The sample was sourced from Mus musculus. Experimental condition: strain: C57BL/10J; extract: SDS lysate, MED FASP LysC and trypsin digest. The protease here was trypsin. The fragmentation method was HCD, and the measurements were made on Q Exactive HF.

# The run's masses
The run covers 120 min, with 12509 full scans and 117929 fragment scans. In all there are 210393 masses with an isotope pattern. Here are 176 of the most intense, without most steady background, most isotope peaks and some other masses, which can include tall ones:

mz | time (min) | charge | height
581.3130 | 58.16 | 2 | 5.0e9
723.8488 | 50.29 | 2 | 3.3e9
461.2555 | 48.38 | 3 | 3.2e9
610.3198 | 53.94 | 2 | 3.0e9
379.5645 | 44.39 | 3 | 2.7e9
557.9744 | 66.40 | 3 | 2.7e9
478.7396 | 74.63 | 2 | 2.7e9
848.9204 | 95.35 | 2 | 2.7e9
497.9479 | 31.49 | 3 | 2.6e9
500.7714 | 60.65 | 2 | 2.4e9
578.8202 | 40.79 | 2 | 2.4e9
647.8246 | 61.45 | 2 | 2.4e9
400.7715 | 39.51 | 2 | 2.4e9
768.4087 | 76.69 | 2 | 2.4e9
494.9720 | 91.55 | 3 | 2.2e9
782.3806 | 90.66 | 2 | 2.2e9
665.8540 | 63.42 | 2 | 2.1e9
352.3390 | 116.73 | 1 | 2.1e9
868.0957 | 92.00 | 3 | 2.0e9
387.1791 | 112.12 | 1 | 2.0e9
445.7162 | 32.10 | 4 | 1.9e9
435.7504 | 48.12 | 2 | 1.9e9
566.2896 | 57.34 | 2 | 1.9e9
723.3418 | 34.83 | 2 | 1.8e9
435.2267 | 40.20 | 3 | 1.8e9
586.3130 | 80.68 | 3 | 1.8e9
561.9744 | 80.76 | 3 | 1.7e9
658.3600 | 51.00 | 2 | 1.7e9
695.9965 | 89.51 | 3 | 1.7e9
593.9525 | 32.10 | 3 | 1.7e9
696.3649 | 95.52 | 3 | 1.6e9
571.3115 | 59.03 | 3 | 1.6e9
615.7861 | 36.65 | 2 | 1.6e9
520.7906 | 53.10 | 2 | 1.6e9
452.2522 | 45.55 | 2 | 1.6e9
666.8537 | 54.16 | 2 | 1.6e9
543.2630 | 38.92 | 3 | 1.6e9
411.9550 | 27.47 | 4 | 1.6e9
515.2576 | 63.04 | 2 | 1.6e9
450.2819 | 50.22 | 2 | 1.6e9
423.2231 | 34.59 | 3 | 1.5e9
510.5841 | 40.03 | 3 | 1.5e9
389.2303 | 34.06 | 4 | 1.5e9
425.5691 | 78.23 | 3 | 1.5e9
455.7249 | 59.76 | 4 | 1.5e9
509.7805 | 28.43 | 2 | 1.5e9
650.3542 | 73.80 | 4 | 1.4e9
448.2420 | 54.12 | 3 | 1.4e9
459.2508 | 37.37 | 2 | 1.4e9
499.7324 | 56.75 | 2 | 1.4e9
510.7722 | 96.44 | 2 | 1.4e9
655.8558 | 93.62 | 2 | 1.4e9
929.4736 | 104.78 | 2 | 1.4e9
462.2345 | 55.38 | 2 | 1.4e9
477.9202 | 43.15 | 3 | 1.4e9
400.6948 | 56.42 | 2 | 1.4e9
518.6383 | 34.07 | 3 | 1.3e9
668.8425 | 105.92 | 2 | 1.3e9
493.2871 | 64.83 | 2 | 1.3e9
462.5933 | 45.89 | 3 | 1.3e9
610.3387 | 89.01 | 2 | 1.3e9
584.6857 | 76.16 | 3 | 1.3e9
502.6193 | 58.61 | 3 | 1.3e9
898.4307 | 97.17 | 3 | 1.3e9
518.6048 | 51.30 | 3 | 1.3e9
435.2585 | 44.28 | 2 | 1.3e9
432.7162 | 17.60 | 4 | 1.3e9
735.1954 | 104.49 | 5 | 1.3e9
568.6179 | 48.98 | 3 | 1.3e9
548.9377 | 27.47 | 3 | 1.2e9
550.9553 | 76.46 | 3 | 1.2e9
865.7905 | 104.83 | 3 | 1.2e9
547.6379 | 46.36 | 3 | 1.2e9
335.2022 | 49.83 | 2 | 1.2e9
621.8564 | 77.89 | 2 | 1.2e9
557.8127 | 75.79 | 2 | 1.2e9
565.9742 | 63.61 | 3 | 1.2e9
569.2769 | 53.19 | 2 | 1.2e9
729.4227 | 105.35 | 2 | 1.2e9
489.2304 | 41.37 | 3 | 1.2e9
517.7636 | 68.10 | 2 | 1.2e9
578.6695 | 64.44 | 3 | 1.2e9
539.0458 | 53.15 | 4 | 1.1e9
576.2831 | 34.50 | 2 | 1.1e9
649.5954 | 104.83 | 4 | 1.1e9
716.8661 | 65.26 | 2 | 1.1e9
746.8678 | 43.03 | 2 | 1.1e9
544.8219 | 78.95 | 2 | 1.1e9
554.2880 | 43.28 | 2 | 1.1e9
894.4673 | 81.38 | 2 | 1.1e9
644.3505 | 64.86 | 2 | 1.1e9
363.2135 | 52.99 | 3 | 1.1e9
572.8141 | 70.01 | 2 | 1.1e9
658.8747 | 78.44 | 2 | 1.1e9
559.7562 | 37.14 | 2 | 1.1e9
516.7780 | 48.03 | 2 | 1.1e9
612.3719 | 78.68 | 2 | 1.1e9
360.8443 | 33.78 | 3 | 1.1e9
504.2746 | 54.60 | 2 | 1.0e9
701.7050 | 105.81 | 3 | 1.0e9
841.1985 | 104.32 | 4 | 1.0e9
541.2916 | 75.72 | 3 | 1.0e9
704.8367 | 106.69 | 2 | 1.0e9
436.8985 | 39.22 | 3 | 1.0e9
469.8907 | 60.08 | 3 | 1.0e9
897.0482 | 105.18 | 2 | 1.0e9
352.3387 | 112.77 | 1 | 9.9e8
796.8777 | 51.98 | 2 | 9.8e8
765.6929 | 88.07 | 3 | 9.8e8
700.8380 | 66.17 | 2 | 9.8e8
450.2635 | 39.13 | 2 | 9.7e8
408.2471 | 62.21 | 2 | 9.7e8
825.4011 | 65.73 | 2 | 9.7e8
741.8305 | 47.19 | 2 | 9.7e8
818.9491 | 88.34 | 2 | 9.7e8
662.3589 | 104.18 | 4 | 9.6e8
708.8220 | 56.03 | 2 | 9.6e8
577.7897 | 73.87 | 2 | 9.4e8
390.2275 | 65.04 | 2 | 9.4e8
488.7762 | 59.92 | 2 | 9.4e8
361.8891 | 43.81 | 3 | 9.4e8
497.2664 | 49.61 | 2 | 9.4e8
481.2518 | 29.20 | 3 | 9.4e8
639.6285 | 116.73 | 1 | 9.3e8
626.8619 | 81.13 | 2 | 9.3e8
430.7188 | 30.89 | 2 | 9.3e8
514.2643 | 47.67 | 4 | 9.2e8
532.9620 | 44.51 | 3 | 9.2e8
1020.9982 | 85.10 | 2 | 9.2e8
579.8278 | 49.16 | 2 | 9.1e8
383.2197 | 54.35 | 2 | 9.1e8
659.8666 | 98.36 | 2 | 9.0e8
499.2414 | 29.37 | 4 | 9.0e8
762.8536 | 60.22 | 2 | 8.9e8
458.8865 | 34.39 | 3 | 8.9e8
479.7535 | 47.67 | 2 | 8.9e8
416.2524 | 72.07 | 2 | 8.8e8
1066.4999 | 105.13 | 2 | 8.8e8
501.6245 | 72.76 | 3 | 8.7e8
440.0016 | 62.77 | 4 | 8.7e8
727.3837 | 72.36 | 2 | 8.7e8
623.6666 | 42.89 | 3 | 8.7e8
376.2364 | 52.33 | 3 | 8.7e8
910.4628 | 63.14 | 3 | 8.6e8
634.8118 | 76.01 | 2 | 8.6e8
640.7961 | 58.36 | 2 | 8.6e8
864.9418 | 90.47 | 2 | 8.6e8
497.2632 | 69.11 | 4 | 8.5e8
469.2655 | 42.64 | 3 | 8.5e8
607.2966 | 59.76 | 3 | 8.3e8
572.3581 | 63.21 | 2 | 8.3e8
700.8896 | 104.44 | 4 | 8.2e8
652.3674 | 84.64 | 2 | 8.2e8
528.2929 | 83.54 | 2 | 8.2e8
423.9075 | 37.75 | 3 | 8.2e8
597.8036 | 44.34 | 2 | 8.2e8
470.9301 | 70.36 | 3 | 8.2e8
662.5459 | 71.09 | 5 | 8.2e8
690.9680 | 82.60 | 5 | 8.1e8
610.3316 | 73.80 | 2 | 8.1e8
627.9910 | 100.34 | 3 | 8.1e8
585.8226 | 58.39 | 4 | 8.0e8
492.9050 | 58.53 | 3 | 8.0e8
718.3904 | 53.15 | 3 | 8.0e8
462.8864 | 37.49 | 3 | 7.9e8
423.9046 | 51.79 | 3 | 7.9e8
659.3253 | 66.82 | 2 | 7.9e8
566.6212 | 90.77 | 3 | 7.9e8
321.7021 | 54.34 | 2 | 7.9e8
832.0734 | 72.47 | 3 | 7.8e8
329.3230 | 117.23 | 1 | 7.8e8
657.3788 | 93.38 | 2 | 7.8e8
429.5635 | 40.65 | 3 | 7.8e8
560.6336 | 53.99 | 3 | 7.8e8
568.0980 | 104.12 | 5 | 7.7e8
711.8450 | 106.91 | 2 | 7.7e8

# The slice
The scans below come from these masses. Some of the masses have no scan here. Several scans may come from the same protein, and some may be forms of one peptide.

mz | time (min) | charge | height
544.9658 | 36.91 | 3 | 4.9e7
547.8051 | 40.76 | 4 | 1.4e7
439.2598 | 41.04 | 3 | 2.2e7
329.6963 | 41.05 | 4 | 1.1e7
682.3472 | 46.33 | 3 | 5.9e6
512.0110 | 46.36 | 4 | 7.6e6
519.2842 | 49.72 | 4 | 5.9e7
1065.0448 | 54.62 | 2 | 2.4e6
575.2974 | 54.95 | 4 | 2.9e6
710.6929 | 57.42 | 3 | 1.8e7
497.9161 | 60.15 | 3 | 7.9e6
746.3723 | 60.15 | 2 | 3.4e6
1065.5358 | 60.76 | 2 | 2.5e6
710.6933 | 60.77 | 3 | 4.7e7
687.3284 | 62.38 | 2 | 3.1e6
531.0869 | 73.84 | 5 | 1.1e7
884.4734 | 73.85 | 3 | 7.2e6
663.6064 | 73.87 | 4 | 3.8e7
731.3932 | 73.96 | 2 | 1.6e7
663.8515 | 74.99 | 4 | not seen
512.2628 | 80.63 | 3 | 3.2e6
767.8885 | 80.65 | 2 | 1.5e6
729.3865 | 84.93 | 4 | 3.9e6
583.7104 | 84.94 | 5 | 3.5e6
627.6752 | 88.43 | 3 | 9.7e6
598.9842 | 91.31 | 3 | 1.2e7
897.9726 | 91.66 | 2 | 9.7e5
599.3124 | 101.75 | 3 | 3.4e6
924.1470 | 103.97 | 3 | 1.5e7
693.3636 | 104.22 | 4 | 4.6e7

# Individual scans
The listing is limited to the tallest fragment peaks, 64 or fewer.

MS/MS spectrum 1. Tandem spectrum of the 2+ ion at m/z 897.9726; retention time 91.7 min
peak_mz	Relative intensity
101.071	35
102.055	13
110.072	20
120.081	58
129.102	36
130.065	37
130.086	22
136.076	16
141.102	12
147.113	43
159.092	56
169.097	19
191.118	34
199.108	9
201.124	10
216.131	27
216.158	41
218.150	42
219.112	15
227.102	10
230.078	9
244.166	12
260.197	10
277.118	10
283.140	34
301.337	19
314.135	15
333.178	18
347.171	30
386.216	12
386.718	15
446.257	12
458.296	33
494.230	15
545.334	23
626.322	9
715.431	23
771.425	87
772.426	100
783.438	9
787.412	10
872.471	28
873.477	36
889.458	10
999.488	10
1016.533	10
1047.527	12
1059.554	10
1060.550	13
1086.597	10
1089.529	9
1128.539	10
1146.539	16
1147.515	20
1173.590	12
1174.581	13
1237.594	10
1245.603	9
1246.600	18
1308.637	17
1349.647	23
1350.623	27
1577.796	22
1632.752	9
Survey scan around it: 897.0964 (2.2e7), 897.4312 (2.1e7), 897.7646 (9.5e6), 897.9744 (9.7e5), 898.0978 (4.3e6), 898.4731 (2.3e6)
Candidate peptides:
1. NDEGIAYRGLFIIDAK	fairly high, 90%
Source protein: Peroxiredoxin-2 (Prdx2, Q61171)
Explained peaks:
- 147.113: y1
- 218.150: y2
- 333.178: y3
- 446.257: y4
- 783.438: y14++
- 230.078: b2
- 1089.529: b10
- 1577.796: b14
- 129.102: y1-H2O
- 130.086: y1-NH3
- 201.124: y2-NH3
- 889.458: parent-NH3++
- 102.055: immonium E
- 120.081: immonium F
- 136.076: immonium Y

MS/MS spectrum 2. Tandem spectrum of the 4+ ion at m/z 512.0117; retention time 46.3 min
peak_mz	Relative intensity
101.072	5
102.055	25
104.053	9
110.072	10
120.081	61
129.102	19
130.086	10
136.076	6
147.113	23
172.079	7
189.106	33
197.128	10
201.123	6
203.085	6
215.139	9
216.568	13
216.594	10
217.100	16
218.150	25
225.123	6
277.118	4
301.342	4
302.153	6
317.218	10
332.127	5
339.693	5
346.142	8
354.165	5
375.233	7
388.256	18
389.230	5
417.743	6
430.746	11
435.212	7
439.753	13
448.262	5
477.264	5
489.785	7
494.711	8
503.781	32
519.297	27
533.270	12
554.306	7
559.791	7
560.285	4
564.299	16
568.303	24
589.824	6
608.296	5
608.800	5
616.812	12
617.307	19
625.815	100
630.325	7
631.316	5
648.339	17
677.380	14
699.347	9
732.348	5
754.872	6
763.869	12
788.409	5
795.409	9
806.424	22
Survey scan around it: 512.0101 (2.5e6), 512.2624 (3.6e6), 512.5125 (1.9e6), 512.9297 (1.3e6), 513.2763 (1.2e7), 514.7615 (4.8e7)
Candidate peptides:
1. ERRVHVTQEDFEMAVAK	high, 99%
Source protein: 26S proteasome regulatory subunit 8 (Psmc5, P62196)
Explained peaks:
- 147.113: y1
- 218.150: y2
- 317.218: y3
- 388.256: y4
- 519.297: y5
- 648.339: y6
- 795.409: y7
- 339.693: b5++
- 389.230: b6++
- 439.753: b7++
- 503.781: b8++
- 568.303: b9++
- 625.815: b10++
- 699.347: b11++
- 763.869: b12++
- 129.102: y1-H2O
- 130.086: y1-NH3
- 201.123: y2-NH3
- 630.325: y6-H2O
- 631.316: y6-NH3
- 430.746: b7-H2O++
- 559.791: b9-NH3++
- 616.812: b10-H2O++
- 617.307: b10-NH3++
- 754.872: b12-H2O++
- 102.055: a1
- 203.085: internal-MA
- 277.118: internal-FE
- 302.153: internal-MAV
- 332.127: internal-EMA
- 101.072: immonium Q
- 104.053: immonium M
- 110.072: immonium H
- 120.081: immonium F

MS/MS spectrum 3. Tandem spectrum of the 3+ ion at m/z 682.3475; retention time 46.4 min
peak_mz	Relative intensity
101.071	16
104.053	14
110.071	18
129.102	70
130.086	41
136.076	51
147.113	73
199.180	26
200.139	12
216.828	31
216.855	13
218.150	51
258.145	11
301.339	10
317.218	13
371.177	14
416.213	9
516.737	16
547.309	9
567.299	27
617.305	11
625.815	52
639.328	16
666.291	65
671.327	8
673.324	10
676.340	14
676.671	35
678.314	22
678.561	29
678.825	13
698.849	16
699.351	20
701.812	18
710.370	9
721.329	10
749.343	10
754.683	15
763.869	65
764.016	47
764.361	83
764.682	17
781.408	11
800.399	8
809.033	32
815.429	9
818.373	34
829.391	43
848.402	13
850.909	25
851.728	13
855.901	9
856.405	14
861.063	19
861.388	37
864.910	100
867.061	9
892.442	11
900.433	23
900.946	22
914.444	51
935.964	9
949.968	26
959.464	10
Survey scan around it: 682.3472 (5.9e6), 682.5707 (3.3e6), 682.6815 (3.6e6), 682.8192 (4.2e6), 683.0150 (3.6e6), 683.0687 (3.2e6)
Same neutral mass as scan 2, at another charge and at about the same time. Shared peaks include scan 2's b10++, b11++, b12++, y1, y2 and y3.
Candidate peptides:
1. ERRVHVTQEDFEMAVAK	fairly high, 90%
Source protein: 26S proteasome regulatory subunit 8 (Psmc5, P62196)
Explained peaks:
- 147.113: y1
- 218.150: y2
- 317.218: y3
- 639.328: y16+++
- 625.815: b10++
- 699.351: b11++
- 763.869: b12++
- 829.391: b13++
- 864.910: b14++
- 914.444: b15++
- 949.968: b16++
- 129.102: y1-H2O
- 130.086: y1-NH3
- 200.139: y2-H2O
- 617.305: b10-NH3++
- 855.901: b14-H2O++
- 676.340: parent-H2O+++
- 676.671: parent-NH3+++
- 101.071: immonium Q
- 104.053: immonium M
- 110.071: immonium H
- 856.405: b14-H2O++ iso1

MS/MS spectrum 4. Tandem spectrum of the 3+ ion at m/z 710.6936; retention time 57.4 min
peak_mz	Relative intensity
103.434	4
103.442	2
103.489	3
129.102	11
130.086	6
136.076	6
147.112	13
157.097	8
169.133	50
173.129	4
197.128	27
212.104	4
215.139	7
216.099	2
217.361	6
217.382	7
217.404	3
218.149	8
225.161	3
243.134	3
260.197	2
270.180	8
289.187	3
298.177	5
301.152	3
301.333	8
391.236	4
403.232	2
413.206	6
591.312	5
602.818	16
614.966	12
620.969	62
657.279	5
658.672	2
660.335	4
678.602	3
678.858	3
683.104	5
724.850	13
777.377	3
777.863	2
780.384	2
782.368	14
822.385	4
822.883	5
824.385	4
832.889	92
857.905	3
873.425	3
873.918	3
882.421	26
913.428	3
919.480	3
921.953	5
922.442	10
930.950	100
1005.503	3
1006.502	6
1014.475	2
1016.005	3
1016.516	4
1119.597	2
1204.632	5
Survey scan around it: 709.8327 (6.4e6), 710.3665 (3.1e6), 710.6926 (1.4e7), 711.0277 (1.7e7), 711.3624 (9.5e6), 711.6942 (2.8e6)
Candidate peptides:
1. VGIPVTDEN[Deamidated]GTRLGESTNAAK	high, 99%
Source protein: Sideroflexin-1 (Sfxn1, Q99JR1)
Explained peaks:
- 147.112: y1
- 218.149: y2
- 289.187: y3
- 403.232: y4
- 591.312: y6
- 777.377: y8
- 1204.632: y12
- 602.818: y12++
- 660.335: y13++
- 724.850: y14++
- 782.368: y15++
- 832.889: y16++
- 882.421: y17++
- 930.950: y18++
- 620.969: y18+++
- 1016.005: y20++
- 157.097: b2
- 270.180: b3
- 130.086: y1-NH3
- 873.425: y9-NH3
- 824.385: y16-NH3++
- 873.918: y17-NH3++
- 921.953: y18-H2O++
- 922.442: y18-NH3++
- 129.102: a2
- 169.133: internal-PV-CO
- 197.128: internal-PV
- 216.099: internal-TN
- 298.177: internal-PVT
- 413.206: internal-PVTD
- 1016.516: y20++ iso1

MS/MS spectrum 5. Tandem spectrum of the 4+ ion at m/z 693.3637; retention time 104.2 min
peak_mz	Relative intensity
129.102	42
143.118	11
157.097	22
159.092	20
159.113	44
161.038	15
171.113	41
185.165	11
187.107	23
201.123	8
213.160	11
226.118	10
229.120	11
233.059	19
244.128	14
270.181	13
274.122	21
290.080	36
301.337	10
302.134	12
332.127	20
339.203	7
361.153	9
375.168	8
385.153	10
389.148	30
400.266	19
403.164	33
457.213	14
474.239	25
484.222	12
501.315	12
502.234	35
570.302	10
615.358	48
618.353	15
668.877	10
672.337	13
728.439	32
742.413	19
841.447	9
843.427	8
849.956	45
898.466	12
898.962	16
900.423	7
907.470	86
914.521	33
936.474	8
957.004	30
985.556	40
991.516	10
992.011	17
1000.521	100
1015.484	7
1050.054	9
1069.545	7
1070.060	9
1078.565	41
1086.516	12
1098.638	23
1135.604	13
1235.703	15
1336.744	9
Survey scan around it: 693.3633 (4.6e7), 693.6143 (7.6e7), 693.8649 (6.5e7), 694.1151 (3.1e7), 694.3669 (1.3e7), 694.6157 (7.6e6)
Candidate peptides:
1. LGCEVLGVSVDSQFTHLAWINTPRK	high, 99%
Source protein: Peroxiredoxin-2 (Prdx2, Q61171)
Explained peaks:
- 400.266: y3
- 501.315: y4
- 615.358: y5
- 728.439: y6
- 914.521: y7
- 985.556: y8
- 1098.638: y9
- 1235.703: y10
- 618.353: y10++
- 1336.744: y11
- 668.877: y11++
- 742.413: y12++
- 849.956: y14++
- 907.470: y15++
- 957.004: y16++
- 1000.521: y17++
- 1050.054: y18++
- 171.113: b2
- 274.122: b3
- 403.164: b4
- 502.234: b5
- 672.337: b7
- 129.102: y1-H2O
- 841.447: y14-NH3++
- 898.466: y15-H2O++
- 898.962: y15-NH3++
- 991.516: y17-H2O++
- 992.011: y17-NH3++
- 1070.060: y19-NH3++
- 385.153: b4-H2O
- 484.222: b5-H2O
- 1069.545: b20-H2O++
- 143.118: a2
- 375.168: a4
- 474.239: a5
- 157.097: internal-GV
- 159.113: internal-VS-CO
- 161.038: internal-GC
- 185.165: internal-VL-CO
- 187.107: internal-VS
- 201.123: internal-EV-CO
- 213.160: internal-VL
- 226.118: internal-GVS-H2O
- 229.120: internal-EV
- 233.059: internal-CE
- 244.128: internal-GVS
- 270.181: internal-VLG
- 290.080: internal-GCE
- 302.134: internal-SVD
- 332.127: internal-CEV
- 389.148: internal-GCEV
- 159.092: immonium W

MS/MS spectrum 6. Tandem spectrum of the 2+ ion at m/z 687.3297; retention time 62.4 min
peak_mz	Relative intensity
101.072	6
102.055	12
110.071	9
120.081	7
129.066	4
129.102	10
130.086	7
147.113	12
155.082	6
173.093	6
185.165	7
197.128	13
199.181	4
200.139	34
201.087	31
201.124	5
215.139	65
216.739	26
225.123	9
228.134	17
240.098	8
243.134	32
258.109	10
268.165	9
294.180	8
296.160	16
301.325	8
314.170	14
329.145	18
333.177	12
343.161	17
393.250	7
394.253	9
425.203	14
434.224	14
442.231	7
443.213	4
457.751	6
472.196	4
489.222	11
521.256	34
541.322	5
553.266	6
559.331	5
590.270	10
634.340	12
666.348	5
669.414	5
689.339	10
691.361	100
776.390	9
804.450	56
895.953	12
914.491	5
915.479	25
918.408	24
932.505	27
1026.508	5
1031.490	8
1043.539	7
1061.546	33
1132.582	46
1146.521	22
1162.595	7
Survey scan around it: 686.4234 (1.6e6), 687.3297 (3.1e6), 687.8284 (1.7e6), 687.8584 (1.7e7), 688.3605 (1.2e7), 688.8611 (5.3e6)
Candidate peptides:
1. NIDINDVTPNCR	high, 99%
Source protein: 26S proteasome regulatory subunit 8 (Psmc5, P62196)
Explained peaks:
- 489.222: y4
- 590.270: y5
- 689.339: y6
- 918.408: y8
- 1031.490: y9
- 1146.521: y10
- 228.134: b2
- 343.161: b3
- 472.196: y4-NH3
- 553.266: b5-NH3
- 200.139: a2
Further peaks fit a co-eluting peptide: ELAEQLGLSTGEK [z=2] - y1 147.113, b2 243.134, b3 314.170, y3 333.177, y4 434.224, b4 443.213, y5 521.256, y6 634.340, y7 691.361, y9 932.505, y10 1061.546, y11 1132.582

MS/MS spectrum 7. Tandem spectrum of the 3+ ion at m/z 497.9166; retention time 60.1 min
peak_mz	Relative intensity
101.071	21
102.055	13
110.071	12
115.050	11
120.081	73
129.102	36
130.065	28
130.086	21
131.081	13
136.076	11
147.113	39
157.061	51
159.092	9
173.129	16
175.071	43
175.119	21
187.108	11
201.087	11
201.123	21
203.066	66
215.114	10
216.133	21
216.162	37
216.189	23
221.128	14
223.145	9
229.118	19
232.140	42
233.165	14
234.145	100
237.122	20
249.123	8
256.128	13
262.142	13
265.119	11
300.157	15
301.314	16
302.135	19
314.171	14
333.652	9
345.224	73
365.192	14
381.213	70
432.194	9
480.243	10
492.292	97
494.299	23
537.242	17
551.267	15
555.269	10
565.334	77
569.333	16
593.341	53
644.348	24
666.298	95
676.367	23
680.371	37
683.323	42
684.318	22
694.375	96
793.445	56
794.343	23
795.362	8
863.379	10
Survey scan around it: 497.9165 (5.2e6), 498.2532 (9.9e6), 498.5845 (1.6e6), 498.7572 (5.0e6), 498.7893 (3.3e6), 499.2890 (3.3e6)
Candidate peptides:
1. EPRWDQSTFIGR	low, 50%
2. EPRWDQSTFLGR	low, 50%
The I/L forms fit the peaks equally well.
Source protein: Sideroflexin-1 (Sfxn1, Q99JR1) (or a close relative)
Explained peaks, assuming the first:
- 175.119: y1
- 232.140: y2
- 345.224: y3
- 492.292: y4
- 593.341: y5
- 680.371: y6
- 555.269: y9++
- 215.114: y2-NH3
- 365.192: b3-H2O
- 551.267: b4-H2O
- 666.298: b5-H2O
- 333.652: b5-H2O++
- 102.055: a1
- 683.323: internal-PRWDQ
- 101.071: immonium Q
- 120.081: immonium F
- 159.092: immonium W
Further peaks fit a co-eluting peptide: SDVEAIFSK [z=2] - y1 147.113, b2 203.066, y2 234.145, b3 302.135, y3 381.213, y4 494.299, y5 565.334, y6 694.375, y7 793.445

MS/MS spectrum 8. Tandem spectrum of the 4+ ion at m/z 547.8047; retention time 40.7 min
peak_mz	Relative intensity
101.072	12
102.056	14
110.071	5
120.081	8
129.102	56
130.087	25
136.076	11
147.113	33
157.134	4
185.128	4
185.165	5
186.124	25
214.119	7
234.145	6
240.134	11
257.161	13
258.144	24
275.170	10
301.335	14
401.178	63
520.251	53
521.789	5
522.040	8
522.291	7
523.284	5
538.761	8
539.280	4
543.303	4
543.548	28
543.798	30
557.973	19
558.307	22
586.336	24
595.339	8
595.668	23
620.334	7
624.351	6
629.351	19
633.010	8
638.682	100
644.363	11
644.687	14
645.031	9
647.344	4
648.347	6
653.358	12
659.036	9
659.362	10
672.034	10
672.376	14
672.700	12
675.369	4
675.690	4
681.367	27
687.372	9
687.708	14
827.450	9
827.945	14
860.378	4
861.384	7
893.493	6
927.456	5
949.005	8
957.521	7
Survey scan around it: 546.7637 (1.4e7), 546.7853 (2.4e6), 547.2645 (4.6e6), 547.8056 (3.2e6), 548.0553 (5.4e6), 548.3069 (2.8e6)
Candidate peptides: no confident match

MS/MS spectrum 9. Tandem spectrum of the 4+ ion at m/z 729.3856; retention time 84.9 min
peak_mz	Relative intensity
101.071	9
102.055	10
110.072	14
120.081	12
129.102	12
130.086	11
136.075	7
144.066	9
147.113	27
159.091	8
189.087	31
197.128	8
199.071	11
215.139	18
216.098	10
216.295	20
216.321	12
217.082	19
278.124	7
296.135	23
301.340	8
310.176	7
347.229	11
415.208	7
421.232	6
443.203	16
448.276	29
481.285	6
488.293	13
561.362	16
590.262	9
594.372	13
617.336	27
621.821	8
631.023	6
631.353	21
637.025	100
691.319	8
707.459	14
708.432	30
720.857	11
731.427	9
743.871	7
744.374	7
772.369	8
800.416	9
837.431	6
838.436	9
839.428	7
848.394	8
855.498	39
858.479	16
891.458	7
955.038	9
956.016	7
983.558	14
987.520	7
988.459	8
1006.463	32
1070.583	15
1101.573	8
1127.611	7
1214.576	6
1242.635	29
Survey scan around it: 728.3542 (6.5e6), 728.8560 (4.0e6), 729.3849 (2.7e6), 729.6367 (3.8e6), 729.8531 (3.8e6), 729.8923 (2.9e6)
Candidate peptides:
1. ASHFFTVTDPRNILLTNEQLENARK	high, 99%
Source protein: Sideroflexin-1 (Sfxn1, Q99JR1)
Explained peaks:
- 147.113: y1
- 488.293: y4
- 617.336: y5
- 858.479: y7
- 987.520: y8
- 1101.573: y9
- 955.038: y16++
- 637.025: y16+++
- 296.135: b3
- 443.203: b4
- 691.319: b6
- 1006.463: b9
- 743.871: b13++
- 800.416: b14++
- 129.102: y1-H2O
- 130.086: y1-NH3
- 421.232: y7-NH3++
- 278.124: b3-H2O
- 772.369: b7-H2O
- 988.459: b9-H2O
- 415.208: a4
- 189.087: internal-TD-CO
- 197.128: internal-LT-H2O
- 199.071: internal-TD-H2O
- 215.139: internal-LT
- 216.098: internal-TN
- 217.082: internal-TD
- 481.285: internal-PRNI
- 594.372: internal-PRNIL
- 707.459: internal-PRNILL
- 101.071: immonium Q
- 102.055: immonium E
- 110.072: immonium H
- 120.081: immonium F
- 744.374: b13++ iso1

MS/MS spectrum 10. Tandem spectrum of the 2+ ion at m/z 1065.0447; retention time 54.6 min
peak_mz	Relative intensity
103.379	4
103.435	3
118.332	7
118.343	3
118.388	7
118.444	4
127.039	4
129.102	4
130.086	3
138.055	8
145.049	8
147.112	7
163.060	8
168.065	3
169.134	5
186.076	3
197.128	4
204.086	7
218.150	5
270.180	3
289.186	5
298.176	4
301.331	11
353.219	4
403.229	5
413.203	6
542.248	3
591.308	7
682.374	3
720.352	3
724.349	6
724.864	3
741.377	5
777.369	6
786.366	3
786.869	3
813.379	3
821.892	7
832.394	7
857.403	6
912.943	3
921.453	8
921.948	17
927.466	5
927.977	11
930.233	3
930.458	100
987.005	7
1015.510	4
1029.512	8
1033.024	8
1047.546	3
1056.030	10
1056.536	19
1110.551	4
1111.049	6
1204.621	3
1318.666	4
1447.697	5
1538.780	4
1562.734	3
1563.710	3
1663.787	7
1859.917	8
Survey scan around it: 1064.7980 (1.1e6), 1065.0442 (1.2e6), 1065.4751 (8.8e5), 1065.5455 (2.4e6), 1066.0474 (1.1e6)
Compared with scan 4, the neutral mass is about 0.98 Da lighter. Shared peaks include that scan's b3, y1, y2, y3, y4, y6, y8 and y12. Moved by the same mass, divided by the ion's charge: scan 4's y14++ to 724.349, y16++ to 832.394, y18++ to 930.458, y20++ to 1015.510.
Candidate peptides:
1. VGIPVTDENGTRLGESTNAAK	high, 99%
Source protein: Sideroflexin-1 (Sfxn1, Q99JR1)
Explained peaks:
- 147.112: y1
- 218.150: y2
- 289.186: y3
- 403.229: y4
- 591.308: y6
- 720.352: y7
- 777.369: y8
- 1204.621: y12
- 1318.666: y13
- 1447.697: y14
- 724.349: y14++
- 1562.734: y15
- 1663.787: y16
- 832.394: y16++
- 1859.917: y18
- 930.458: y18++
- 987.005: y19++
- 1015.510: y20++
- 270.180: b3
- 682.374: b7
- 1538.780: b15
- 130.086: y1-NH3
- 921.453: y18-H2O++
- 921.948: y18-NH3++
- 129.102: a2
- 1056.030: parent-H2O++
- 1056.536: parent-NH3++
- 169.134: internal-PV-CO
- 197.128: internal-PV
- 298.176: internal-PVT
- 413.203: internal-PVTD
- 542.248: internal-PVTDE

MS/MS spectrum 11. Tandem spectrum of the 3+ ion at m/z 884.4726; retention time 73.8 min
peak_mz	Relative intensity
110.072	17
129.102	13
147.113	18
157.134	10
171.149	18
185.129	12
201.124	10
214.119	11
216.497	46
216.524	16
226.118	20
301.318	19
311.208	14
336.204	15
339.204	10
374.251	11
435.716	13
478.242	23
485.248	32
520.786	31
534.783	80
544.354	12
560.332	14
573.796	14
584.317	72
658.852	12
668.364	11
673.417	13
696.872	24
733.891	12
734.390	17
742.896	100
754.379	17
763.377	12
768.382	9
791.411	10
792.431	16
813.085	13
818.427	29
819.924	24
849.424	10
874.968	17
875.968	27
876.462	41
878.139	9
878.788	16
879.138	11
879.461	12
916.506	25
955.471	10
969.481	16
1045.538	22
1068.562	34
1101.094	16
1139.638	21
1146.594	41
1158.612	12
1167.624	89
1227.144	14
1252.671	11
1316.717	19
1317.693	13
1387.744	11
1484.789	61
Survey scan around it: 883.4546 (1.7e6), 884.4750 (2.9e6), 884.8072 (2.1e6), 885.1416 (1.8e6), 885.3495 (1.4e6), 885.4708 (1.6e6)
Candidate peptides:
1. VVHDYRQGIVPAGLTENELWRAK	high, 99%
Source protein: Sideroflexin-1 (Sfxn1, Q99JR1)
Explained peaks:
- 147.113: y1
- 374.251: y3
- 560.332: y4
- 673.417: y5
- 916.506: y7
- 1045.538: y8
- 1146.594: y9
- 573.796: y9++
- 658.852: y11++
- 1387.744: y12
- 1484.789: y13
- 742.896: y13++
- 792.431: y14++
- 1101.094: y19++
- 1158.612: y20++
- 1227.144: y21++
- 818.427: y21+++
- 336.204: b3
- 226.118: b4++
- 955.471: b8
- 478.242: b8++
- 1068.562: b9
- 534.783: b9++
- 1167.624: b10
- 584.317: b10++
- 668.364: b12++
- 696.872: b13++
- 129.102: y1-H2O
- 201.124: y2-NH3
- 733.891: y13-H2O++
- 734.390: y13-NH3++
- 1317.693: b12-H2O
- 171.149: a2
- 1139.638: a10
- 878.788: parent-NH3+++
- 339.204: internal-PAGL
- 110.072: immonium H

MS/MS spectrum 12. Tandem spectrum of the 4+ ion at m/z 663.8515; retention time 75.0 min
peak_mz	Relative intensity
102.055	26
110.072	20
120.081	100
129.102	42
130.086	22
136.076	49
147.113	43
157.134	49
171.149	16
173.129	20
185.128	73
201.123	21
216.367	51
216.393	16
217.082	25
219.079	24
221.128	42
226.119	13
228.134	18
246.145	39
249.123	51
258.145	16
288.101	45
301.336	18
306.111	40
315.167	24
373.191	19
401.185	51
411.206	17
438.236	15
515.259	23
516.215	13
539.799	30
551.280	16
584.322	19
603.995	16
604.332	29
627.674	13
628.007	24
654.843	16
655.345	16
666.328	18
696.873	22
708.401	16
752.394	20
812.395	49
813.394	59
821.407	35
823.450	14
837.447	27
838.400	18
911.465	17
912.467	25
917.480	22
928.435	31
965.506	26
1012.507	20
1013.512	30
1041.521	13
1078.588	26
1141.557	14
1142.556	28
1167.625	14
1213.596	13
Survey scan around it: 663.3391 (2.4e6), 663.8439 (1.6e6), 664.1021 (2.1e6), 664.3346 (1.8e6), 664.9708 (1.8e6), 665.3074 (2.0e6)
Candidate peptides:
1. VVHDYRQGIVPAGLTEN[Deamidated]ELWRAK	low, 45%
2. VVHDYRQGIVPAGLTENELWR[Deamidated]AK	very low, 10%
3. none of these	low, 45%
The site of the modification is ambiguous.
Source protein: Sideroflexin-1 (Sfxn1, Q99JR1), if the peptide is right
Explained peaks, assuming the first:
- 147.113: y1
- 917.480: y7
- 226.119: b4++
- 1167.625: b10
- 584.322: b10++
- 696.873: b13++
- 129.102: y1-H2O
- 130.086: y1-NH3
- 201.123: y2-NH3
- 515.259: y8-NH3++
- 171.149: a2
- 102.055: immonium E
- 110.072: immonium H
- 136.076: immonium Y

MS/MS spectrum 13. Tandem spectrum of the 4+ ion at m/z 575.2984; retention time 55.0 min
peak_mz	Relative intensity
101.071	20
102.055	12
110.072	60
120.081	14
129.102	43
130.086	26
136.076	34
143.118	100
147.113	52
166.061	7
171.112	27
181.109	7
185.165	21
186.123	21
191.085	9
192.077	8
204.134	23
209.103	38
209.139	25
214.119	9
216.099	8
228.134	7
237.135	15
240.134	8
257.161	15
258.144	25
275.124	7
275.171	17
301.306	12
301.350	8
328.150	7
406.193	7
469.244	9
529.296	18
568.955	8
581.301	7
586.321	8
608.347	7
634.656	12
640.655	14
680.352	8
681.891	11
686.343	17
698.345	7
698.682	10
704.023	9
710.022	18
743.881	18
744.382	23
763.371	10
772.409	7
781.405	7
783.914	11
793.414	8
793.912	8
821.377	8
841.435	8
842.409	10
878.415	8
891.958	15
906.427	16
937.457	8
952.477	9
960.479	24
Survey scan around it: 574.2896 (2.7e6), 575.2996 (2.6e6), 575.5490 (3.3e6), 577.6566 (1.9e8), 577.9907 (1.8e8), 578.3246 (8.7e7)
Candidate peptides:
1. AVAHHTDCTFIRVSGSELVQK	high, 99%
Source protein: 26S proteasome regulatory subunit 8 (Psmc5, P62196)
Explained peaks:
- 147.113: y1
- 275.171: y2
- 608.347: y11++
- 681.891: y12++
- 783.914: y14++
- 841.435: y15++
- 891.958: y16++
- 960.479: y17++
- 640.655: y17+++
- 686.343: y18+++
- 710.022: y19+++
- 171.112: b2
- 906.427: b17++
- 129.102: y1-H2O
- 130.086: y1-NH3
- 257.161: y2-H2O
- 258.144: y2-NH3
- 143.118: a2
- 181.109: internal-AH-CO
- 209.103: internal-AH
- 228.134: internal-VQ
- 275.124: internal-HH
- 101.071: immonium Q
- 102.055: immonium E
- 110.072: immonium H
- 120.081: immonium F

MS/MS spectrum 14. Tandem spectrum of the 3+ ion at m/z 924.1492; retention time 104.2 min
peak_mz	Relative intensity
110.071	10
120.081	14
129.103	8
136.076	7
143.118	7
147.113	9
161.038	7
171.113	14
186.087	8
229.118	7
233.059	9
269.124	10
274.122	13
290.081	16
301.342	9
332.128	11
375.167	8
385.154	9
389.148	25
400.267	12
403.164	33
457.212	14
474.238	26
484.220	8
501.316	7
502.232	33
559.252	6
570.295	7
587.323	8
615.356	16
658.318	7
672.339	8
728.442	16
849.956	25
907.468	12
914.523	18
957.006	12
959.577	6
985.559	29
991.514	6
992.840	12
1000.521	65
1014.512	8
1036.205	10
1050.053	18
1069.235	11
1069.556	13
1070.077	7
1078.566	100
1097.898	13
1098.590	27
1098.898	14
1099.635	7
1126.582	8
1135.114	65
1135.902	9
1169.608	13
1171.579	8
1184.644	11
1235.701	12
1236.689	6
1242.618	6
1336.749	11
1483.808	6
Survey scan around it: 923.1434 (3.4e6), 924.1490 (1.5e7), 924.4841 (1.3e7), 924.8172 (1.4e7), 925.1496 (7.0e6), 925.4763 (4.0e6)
Same neutral mass as scan 5, at another charge and at about the same time. The peaks in common include scan 5's y8, y10, y11, y14++, y15++, y16++, y17++ and y18++.
Candidate peptides:
1. LGCEVLGVSVDSQFTHLAWINTPRK	high, 99%
Source protein: Peroxiredoxin-2 (Prdx2, Q61171)
Explained peaks:
- 147.113: y1
- 400.267: y3
- 501.316: y4
- 615.356: y5
- 728.442: y6
- 914.523: y7
- 985.559: y8
- 1235.701: y10
- 1336.749: y11
- 1483.808: y12
- 849.956: y14++
- 907.468: y15++
- 957.006: y16++
- 1000.521: y17++
- 1050.053: y18++
- 1135.114: y20++
- 1184.644: y21++
- 171.113: b2
- 274.122: b3
- 403.164: b4
- 502.232: b5
- 672.339: b7
- 129.103: y1-H2O
- 991.514: y17-H2O++
- 385.154: b4-H2O
- 484.220: b5-H2O
- 143.118: a2
- 375.167: a4
- 474.238: a5
- 161.038: internal-GC
- 229.118: internal-EV
- 233.059: internal-CE
- 290.081: internal-GCE
- 332.128: internal-CEV
- 389.148: internal-GCEV
- 110.071: immonium H
- 120.081: immonium F

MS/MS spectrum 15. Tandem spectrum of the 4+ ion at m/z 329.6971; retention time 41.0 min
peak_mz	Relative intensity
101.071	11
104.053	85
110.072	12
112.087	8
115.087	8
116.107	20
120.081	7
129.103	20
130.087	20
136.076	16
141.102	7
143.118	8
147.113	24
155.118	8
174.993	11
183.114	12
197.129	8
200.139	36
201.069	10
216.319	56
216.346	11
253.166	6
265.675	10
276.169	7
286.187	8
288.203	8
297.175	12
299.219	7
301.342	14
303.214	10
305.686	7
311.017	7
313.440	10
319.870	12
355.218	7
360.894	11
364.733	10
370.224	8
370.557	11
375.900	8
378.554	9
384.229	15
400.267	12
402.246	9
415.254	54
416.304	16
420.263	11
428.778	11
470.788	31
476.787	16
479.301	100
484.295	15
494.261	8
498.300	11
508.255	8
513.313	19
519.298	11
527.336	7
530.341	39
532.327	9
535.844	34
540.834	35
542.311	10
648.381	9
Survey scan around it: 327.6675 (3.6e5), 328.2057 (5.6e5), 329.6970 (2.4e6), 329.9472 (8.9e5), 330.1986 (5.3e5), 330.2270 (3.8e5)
Candidate peptides:
1. MNLTRGINLRK	high, 99%
Source protein: 26S proteasome regulatory subunit 8 (Psmc5, P62196)
Explained peaks:
- 147.113: y1
- 303.214: y2
- 530.341: y4
- 265.675: y4++
- 428.778: y7++
- 286.187: y7+++
- 479.301: y8++
- 319.870: y8+++
- 535.844: y9++
- 129.103: y1-H2O
- 130.087: y1-NH3
- 200.139: y3-NH3++
- 513.313: y4-NH3
- 420.263: y7-NH3++
- 470.788: y8-NH3++
- 104.053: immonium M
- 112.087: immonium R-NH3

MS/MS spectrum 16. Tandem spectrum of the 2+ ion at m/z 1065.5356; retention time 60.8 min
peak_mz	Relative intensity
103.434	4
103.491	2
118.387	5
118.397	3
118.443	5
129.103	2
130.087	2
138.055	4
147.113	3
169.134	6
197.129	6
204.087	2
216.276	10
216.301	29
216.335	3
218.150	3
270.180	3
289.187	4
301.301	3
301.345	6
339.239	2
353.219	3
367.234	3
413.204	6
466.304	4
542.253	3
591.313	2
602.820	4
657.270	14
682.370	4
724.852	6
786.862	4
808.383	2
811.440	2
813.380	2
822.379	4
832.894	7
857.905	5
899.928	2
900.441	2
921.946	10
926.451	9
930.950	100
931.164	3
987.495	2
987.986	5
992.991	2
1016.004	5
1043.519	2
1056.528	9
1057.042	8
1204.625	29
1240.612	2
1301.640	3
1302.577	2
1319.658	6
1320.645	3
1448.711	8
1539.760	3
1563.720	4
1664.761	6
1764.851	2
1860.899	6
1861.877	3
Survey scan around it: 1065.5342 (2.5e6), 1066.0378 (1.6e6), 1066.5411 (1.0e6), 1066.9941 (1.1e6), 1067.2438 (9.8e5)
Same neutral mass as scan 4, in a different charge state, but 3 min later. Shared peaks include that scan's y3, y6, y12, y12++, y14++, y16++, y18++ and y20++.
Candidate peptides:
1. VGIPVTDEN[Deamidated]GTRLGESTNAAK	high, 99%
Source protein: Sideroflexin-1 (Sfxn1, Q99JR1)
Explained peaks:
- 147.113: y1
- 218.150: y2
- 289.187: y3
- 591.313: y6
- 1204.625: y12
- 602.820: y12++
- 1319.658: y13
- 1448.711: y14
- 724.852: y14++
- 1563.720: y15
- 1664.761: y16
- 832.894: y16++
- 1860.899: y18
- 930.950: y18++
- 987.495: y19++
- 1016.004: y20++
- 270.180: b3
- 367.234: b4
- 466.304: b5
- 682.370: b7
- 926.451: b9
- 1240.612: b12
- 1539.760: b15
- 130.087: y1-NH3
- 1301.640: y13-H2O
- 921.946: y18-H2O++
- 129.103: a2
- 339.239: a4
- 1056.528: parent-H2O++
- 1057.042: parent-NH3++
- 169.134: internal-PV-CO
- 197.129: internal-PV
- 413.204: internal-PVTD
- 657.270: internal-PVTDEN[Deamidated]

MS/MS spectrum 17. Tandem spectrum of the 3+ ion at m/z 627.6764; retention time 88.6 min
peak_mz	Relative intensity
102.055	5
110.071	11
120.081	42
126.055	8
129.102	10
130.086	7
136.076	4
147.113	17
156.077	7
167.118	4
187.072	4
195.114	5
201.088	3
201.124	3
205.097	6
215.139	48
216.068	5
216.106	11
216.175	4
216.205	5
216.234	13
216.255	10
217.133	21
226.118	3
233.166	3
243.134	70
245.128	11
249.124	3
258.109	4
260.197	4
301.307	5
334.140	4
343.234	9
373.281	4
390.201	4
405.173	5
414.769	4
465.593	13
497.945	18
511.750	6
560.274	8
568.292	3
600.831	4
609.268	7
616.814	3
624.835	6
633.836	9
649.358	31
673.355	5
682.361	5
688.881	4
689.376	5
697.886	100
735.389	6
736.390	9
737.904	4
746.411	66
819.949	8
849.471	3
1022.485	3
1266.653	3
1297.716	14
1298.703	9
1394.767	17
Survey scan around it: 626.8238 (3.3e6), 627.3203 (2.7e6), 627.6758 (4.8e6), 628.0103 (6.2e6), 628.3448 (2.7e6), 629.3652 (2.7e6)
Candidate peptides:
1. IEFPPPNEEARLDILK	high, 99%
Source protein: 26S proteasome regulatory subunit 8 (Psmc5, P62196)
Explained peaks:
- 147.113: y1
- 260.197: y2
- 373.281: y3
- 414.769: y7++
- 600.831: y10++
- 1297.716: y11
- 649.358: y11++
- 1394.767: y12
- 697.886: y12++
- 746.411: y13++
- 497.945: y13+++
- 819.949: y14++
- 243.134: b2
- 390.201: b3
- 129.102: y1-H2O
- 130.086: y1-NH3
- 688.881: y12-H2O++
- 689.376: y12-NH3++
- 737.904: y13-NH3++
- 215.139: a2
- 167.118: internal-PP-CO
- 195.114: internal-PP
- 201.088: internal-EA
- 217.133: internal-FP-CO
- 245.128: internal-FP
- 102.055: immonium E
- 120.081: immonium F

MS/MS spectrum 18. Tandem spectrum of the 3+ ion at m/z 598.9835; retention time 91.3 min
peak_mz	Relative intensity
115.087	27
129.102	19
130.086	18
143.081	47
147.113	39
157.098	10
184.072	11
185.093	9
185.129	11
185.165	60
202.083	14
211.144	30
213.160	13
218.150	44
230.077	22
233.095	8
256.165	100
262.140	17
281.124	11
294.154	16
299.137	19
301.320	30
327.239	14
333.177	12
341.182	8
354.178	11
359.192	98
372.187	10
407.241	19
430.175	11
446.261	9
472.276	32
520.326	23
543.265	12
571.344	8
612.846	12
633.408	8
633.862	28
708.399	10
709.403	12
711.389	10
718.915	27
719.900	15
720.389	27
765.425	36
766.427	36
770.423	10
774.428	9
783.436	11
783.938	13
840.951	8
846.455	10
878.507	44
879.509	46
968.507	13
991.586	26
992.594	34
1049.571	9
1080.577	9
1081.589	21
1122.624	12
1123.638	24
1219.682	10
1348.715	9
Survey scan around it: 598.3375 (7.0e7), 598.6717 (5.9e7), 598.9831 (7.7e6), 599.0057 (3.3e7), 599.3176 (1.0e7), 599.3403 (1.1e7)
Same neutral mass as scan 1, at another charge and at about the same time. The peaks in common include scan 1's b2, y1, y2, y3, y4 and y14++.
Candidate peptides:
1. NDEGIAYRGLFIIDAK	high, 99%
Source protein: Peroxiredoxin-2 (Prdx2, Q61171)
Explained peaks:
- 147.113: y1
- 218.150: y2
- 333.177: y3
- 446.261: y4
- 633.862: y11++
- 718.915: y13++
- 783.436: y14++
- 840.951: y15++
- 230.077: b2
- 129.102: y1-H2O
- 130.086: y1-NH3
- 774.428: y14-H2O++
- 202.083: a2
- 783.938: y14++ iso1
Further peaks fit a co-eluting peptide: AALVGGTTMIIGHVLPDK [z=3] - b2 143.081, b3 256.165, y2 262.140, y3 359.192, y4 472.276, y5 571.344, y6 708.399, y7 765.425, y8 878.507

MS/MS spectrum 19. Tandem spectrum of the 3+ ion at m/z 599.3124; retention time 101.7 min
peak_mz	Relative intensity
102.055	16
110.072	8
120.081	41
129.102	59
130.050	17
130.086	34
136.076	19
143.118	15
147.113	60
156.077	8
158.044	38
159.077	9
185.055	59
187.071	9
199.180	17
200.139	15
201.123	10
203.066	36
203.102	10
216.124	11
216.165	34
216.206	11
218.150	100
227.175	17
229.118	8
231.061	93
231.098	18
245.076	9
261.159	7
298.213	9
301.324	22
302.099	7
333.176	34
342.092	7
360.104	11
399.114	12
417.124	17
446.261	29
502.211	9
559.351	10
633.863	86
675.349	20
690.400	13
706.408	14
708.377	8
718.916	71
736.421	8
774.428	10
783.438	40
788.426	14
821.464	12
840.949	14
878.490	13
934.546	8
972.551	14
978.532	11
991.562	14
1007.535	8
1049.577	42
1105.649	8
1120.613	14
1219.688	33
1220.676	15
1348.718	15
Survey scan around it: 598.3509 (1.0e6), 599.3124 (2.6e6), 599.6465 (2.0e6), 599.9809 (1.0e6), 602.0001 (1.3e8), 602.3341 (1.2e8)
Against scan 1, the neutral mass is about 0.98 Da heavier. Recurring here: scan 1's y1, y2, y3, y4 and y14++. Moved by the same mass: that scan's b2 to 231.061.
Candidate peptides:
1. N[Deamidated]DEGIAYRGLFIIDAK	high, 99%
Source protein: Peroxiredoxin-2 (Prdx2, Q61171)
Explained peaks:
- 147.113: y1
- 218.150: y2
- 333.176: y3
- 446.261: y4
- 706.408: y6
- 633.863: y11++
- 690.400: y12++
- 718.916: y13++
- 783.438: y14++
- 840.949: y15++
- 231.061: b2
- 360.104: b3
- 417.124: b4
- 129.102: y1-H2O
- 130.086: y1-NH3
- 200.139: y2-H2O
- 201.123: y2-NH3
- 774.428: y14-H2O++
- 342.092: b3-H2O
- 399.114: b4-H2O
- 203.066: a2
- 159.077: internal-EG-CO
- 187.071: internal-EG
- 199.180: internal-II-CO
- 227.175: internal-II
- 229.118: internal-ID
- 245.076: internal-DE
- 261.159: internal-LF
- 302.099: internal-DEG
- 102.055: immonium E
- 120.081: immonium F
- 136.076: immonium Y

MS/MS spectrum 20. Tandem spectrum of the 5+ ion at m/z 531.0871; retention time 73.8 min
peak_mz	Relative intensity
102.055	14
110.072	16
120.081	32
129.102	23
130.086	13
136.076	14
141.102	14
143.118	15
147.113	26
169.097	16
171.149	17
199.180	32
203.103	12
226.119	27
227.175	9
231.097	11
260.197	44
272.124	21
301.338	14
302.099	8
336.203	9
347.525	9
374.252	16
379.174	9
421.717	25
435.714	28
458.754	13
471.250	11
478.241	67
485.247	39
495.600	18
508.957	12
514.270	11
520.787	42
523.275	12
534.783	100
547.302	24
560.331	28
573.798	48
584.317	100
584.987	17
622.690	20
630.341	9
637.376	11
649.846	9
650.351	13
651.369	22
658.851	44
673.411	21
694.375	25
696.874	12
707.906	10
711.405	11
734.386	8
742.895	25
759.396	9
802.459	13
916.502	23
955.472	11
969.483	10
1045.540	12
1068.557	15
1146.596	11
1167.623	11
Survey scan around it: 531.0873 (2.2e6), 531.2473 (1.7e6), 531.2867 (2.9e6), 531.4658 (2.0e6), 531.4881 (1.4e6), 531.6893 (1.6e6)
The same neutral mass as scan 11, in a different charge state and at about the same time. Shared peaks include scan 11's y4, y5, y7, y8, y9, y9++, y11++ and y13++.
Candidate peptides:
1. VVHDYRQGIVPAGLTENELWRAK	high, 99%
Source protein: Sideroflexin-1 (Sfxn1, Q99JR1)
Explained peaks:
- 147.113: y1
- 374.252: y3
- 560.331: y4
- 673.411: y5
- 802.459: y6
- 916.502: y7
- 458.754: y7++
- 1045.540: y8
- 523.275: y8++
- 1146.596: y9
- 573.798: y9++
- 630.341: y10++
- 658.851: y11++
- 694.375: y12++
- 742.895: y13++
- 495.600: y13+++
- 336.203: b3
- 226.119: b4++
- 955.472: b8
- 478.241: b8++
- 1068.557: b9
- 534.783: b9++
- 1167.623: b10
- 584.317: b10++
- 696.874: b13++
- 129.102: y1-H2O
- 130.086: y1-NH3
- 514.270: y8-H2O++
- 649.846: y11-H2O++
- 171.149: a2
- 141.102: internal-PA-CO
- 169.097: internal-PA
- 203.103: internal-TE-CO
- 231.097: internal-TE
- 102.055: immonium E
- 110.072: immonium H
- 136.076: immonium Y
- 650.351: y11-H2O++ iso1

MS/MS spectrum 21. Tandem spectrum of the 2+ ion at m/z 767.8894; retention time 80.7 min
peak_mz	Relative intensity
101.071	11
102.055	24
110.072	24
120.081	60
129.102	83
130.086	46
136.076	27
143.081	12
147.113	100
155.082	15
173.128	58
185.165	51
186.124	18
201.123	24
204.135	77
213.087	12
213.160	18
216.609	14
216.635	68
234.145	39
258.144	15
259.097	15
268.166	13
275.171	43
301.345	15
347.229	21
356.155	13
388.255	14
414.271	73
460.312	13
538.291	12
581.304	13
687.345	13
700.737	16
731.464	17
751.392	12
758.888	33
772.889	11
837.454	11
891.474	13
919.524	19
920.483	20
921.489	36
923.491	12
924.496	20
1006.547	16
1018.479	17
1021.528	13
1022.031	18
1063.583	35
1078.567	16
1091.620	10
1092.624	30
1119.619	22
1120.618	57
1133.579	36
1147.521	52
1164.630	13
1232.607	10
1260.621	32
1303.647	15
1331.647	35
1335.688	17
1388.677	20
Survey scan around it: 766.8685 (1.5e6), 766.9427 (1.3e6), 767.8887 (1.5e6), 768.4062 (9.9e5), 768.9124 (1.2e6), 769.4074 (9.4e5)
Candidate peptides:
1. EEVLRDFEELAGK	high, 99%
Source protein: tRNA (guanine(6)-N(2))-methyltransferase THUMP3 (Thumpd3, P97770)
Explained peaks:
- 147.113: y1
- 204.135: y2
- 275.171: y3
- 388.255: y4
- 259.097: b2
- 1018.479: b8
- 1147.521: b9
- 1260.621: b10
- 1331.647: b11
- 1388.677: b12
- 129.102: y1-H2O
- 130.086: y1-NH3
- 186.124: y2-H2O
- 258.144: y3-NH3
- 102.055: a1
- 1303.647: a11
- 758.888: parent-H2O++
- 120.081: immonium F

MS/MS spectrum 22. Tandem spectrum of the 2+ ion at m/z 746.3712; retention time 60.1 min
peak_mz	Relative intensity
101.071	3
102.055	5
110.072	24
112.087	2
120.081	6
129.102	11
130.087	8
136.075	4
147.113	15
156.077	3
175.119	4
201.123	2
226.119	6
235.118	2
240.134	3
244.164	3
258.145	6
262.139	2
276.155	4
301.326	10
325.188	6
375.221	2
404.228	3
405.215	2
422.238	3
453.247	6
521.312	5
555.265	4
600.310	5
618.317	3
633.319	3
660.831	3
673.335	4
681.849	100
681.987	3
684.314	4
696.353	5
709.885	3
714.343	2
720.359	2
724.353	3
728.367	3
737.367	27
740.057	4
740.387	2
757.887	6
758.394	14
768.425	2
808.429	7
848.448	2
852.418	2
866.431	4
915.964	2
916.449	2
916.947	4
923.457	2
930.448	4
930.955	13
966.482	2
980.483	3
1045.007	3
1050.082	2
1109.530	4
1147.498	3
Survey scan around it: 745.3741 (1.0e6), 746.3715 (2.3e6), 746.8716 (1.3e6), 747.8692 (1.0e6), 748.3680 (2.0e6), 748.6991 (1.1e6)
Candidate peptides:
1. EPRWDQSTFIGR	low, 50%
2. EPRWDQSTFLGR	low, 50%
The I/L forms fit the peaks equally well.
Source protein: Sideroflexin-1 (Sfxn1, Q99JR1) (or a close relative)
Explained peaks, assuming the first:
- 175.119: y1
- 808.429: y7
- 923.457: y8
- 1109.530: y9
- 555.265: y9++
- 633.319: y10++
- 681.849: y11++
- 684.314: b5
- 1147.498: b9
- 673.335: y11-NH3++
- 102.055: a1
- 737.367: parent-H2O++
- 101.071: immonium Q
- 112.087: immonium R-NH3
- 120.081: immonium F

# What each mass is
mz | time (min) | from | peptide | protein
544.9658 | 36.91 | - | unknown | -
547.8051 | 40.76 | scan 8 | unknown | -
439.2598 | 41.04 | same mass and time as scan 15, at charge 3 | MNLTRGINLRK | Psmc5
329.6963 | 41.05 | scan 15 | MNLTRGINLRK | Psmc5
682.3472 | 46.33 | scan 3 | ERRVHVTQEDFEMAVAK | Psmc5
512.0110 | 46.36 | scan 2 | ERRVHVTQEDFEMAVAK | Psmc5
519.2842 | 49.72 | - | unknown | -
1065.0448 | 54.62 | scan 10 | VGIPVTDENGTRLGESTNAAK | Sfxn1
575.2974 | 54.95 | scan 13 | AVAHHTDCTFIRVSGSELVQK | Psmc5
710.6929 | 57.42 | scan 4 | VGIPVTDEN[Deamidated]GTRLGESTNAAK | Sfxn1
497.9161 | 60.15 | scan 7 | EPRWDQSTFIGR (I or L uncertain) | Sfxn1 (or a close relative)
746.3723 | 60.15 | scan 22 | EPRWDQSTFIGR (I or L uncertain) | Sfxn1 (or a close relative)
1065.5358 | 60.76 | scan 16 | VGIPVTDEN[Deamidated]GTRLGESTNAAK | Sfxn1
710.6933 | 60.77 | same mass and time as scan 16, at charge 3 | VGIPVTDEN[Deamidated]GTRLGESTNAAK | Sfxn1
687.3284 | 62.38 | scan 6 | NIDINDVTPNCR | Psmc5
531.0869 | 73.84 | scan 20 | VVHDYRQGIVPAGLTENELWRAK | Sfxn1
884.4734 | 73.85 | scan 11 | VVHDYRQGIVPAGLTENELWRAK | Sfxn1
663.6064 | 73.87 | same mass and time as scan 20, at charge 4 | VVHDYRQGIVPAGLTENELWRAK | Sfxn1
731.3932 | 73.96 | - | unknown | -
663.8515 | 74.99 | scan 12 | VVHDYRQGIVPAGLTEN[Deamidated]ELWRAK (only a guess) | Sfxn1, if the peptide is right
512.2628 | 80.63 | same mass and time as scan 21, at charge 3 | EEVLRDFEELAGK | Thumpd3
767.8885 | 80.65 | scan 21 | EEVLRDFEELAGK | Thumpd3
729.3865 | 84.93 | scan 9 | ASHFFTVTDPRNILLTNEQLENARK | Sfxn1
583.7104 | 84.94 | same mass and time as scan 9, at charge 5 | ASHFFTVTDPRNILLTNEQLENARK | Sfxn1
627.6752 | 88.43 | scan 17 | IEFPPPNEEARLDILK | Psmc5
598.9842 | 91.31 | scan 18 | NDEGIAYRGLFIIDAK | Prdx2
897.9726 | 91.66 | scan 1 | NDEGIAYRGLFIIDAK | Prdx2
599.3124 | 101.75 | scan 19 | N[Deamidated]DEGIAYRGLFIIDAK | Prdx2
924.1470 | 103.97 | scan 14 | LGCEVLGVSVDSQFTHLAWINTPRK | Prdx2
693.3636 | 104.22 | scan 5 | LGCEVLGVSVDSQFTHLAWINTPRK | Prdx2

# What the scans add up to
- Scans 1, 5, 14, 18 and 19: 2 peptides of Peroxiredoxin-2 (Prdx2, Q61171). These scans cover residues 68-92 and 120-135 of its 198 residues.
- Scans 2, 3, 6, 13, 15 and 17: 5 peptides of 26S proteasome regulatory subunit 8 (Psmc5, P62196). These scans cover residues 102-113, 202-222, 315-330, 336-346 and 373-389 of its 406 residues.
- Scans 4, 7, 9, 10, 11, 16, 20 and 22: 4 peptides of Sideroflexin-1 (Sfxn1, Q99JR1). These scans cover residues 13-72 and 203-223 of its 322 residues. 1 of the peptides could also come from a close relative. Scan 12 may belong here too.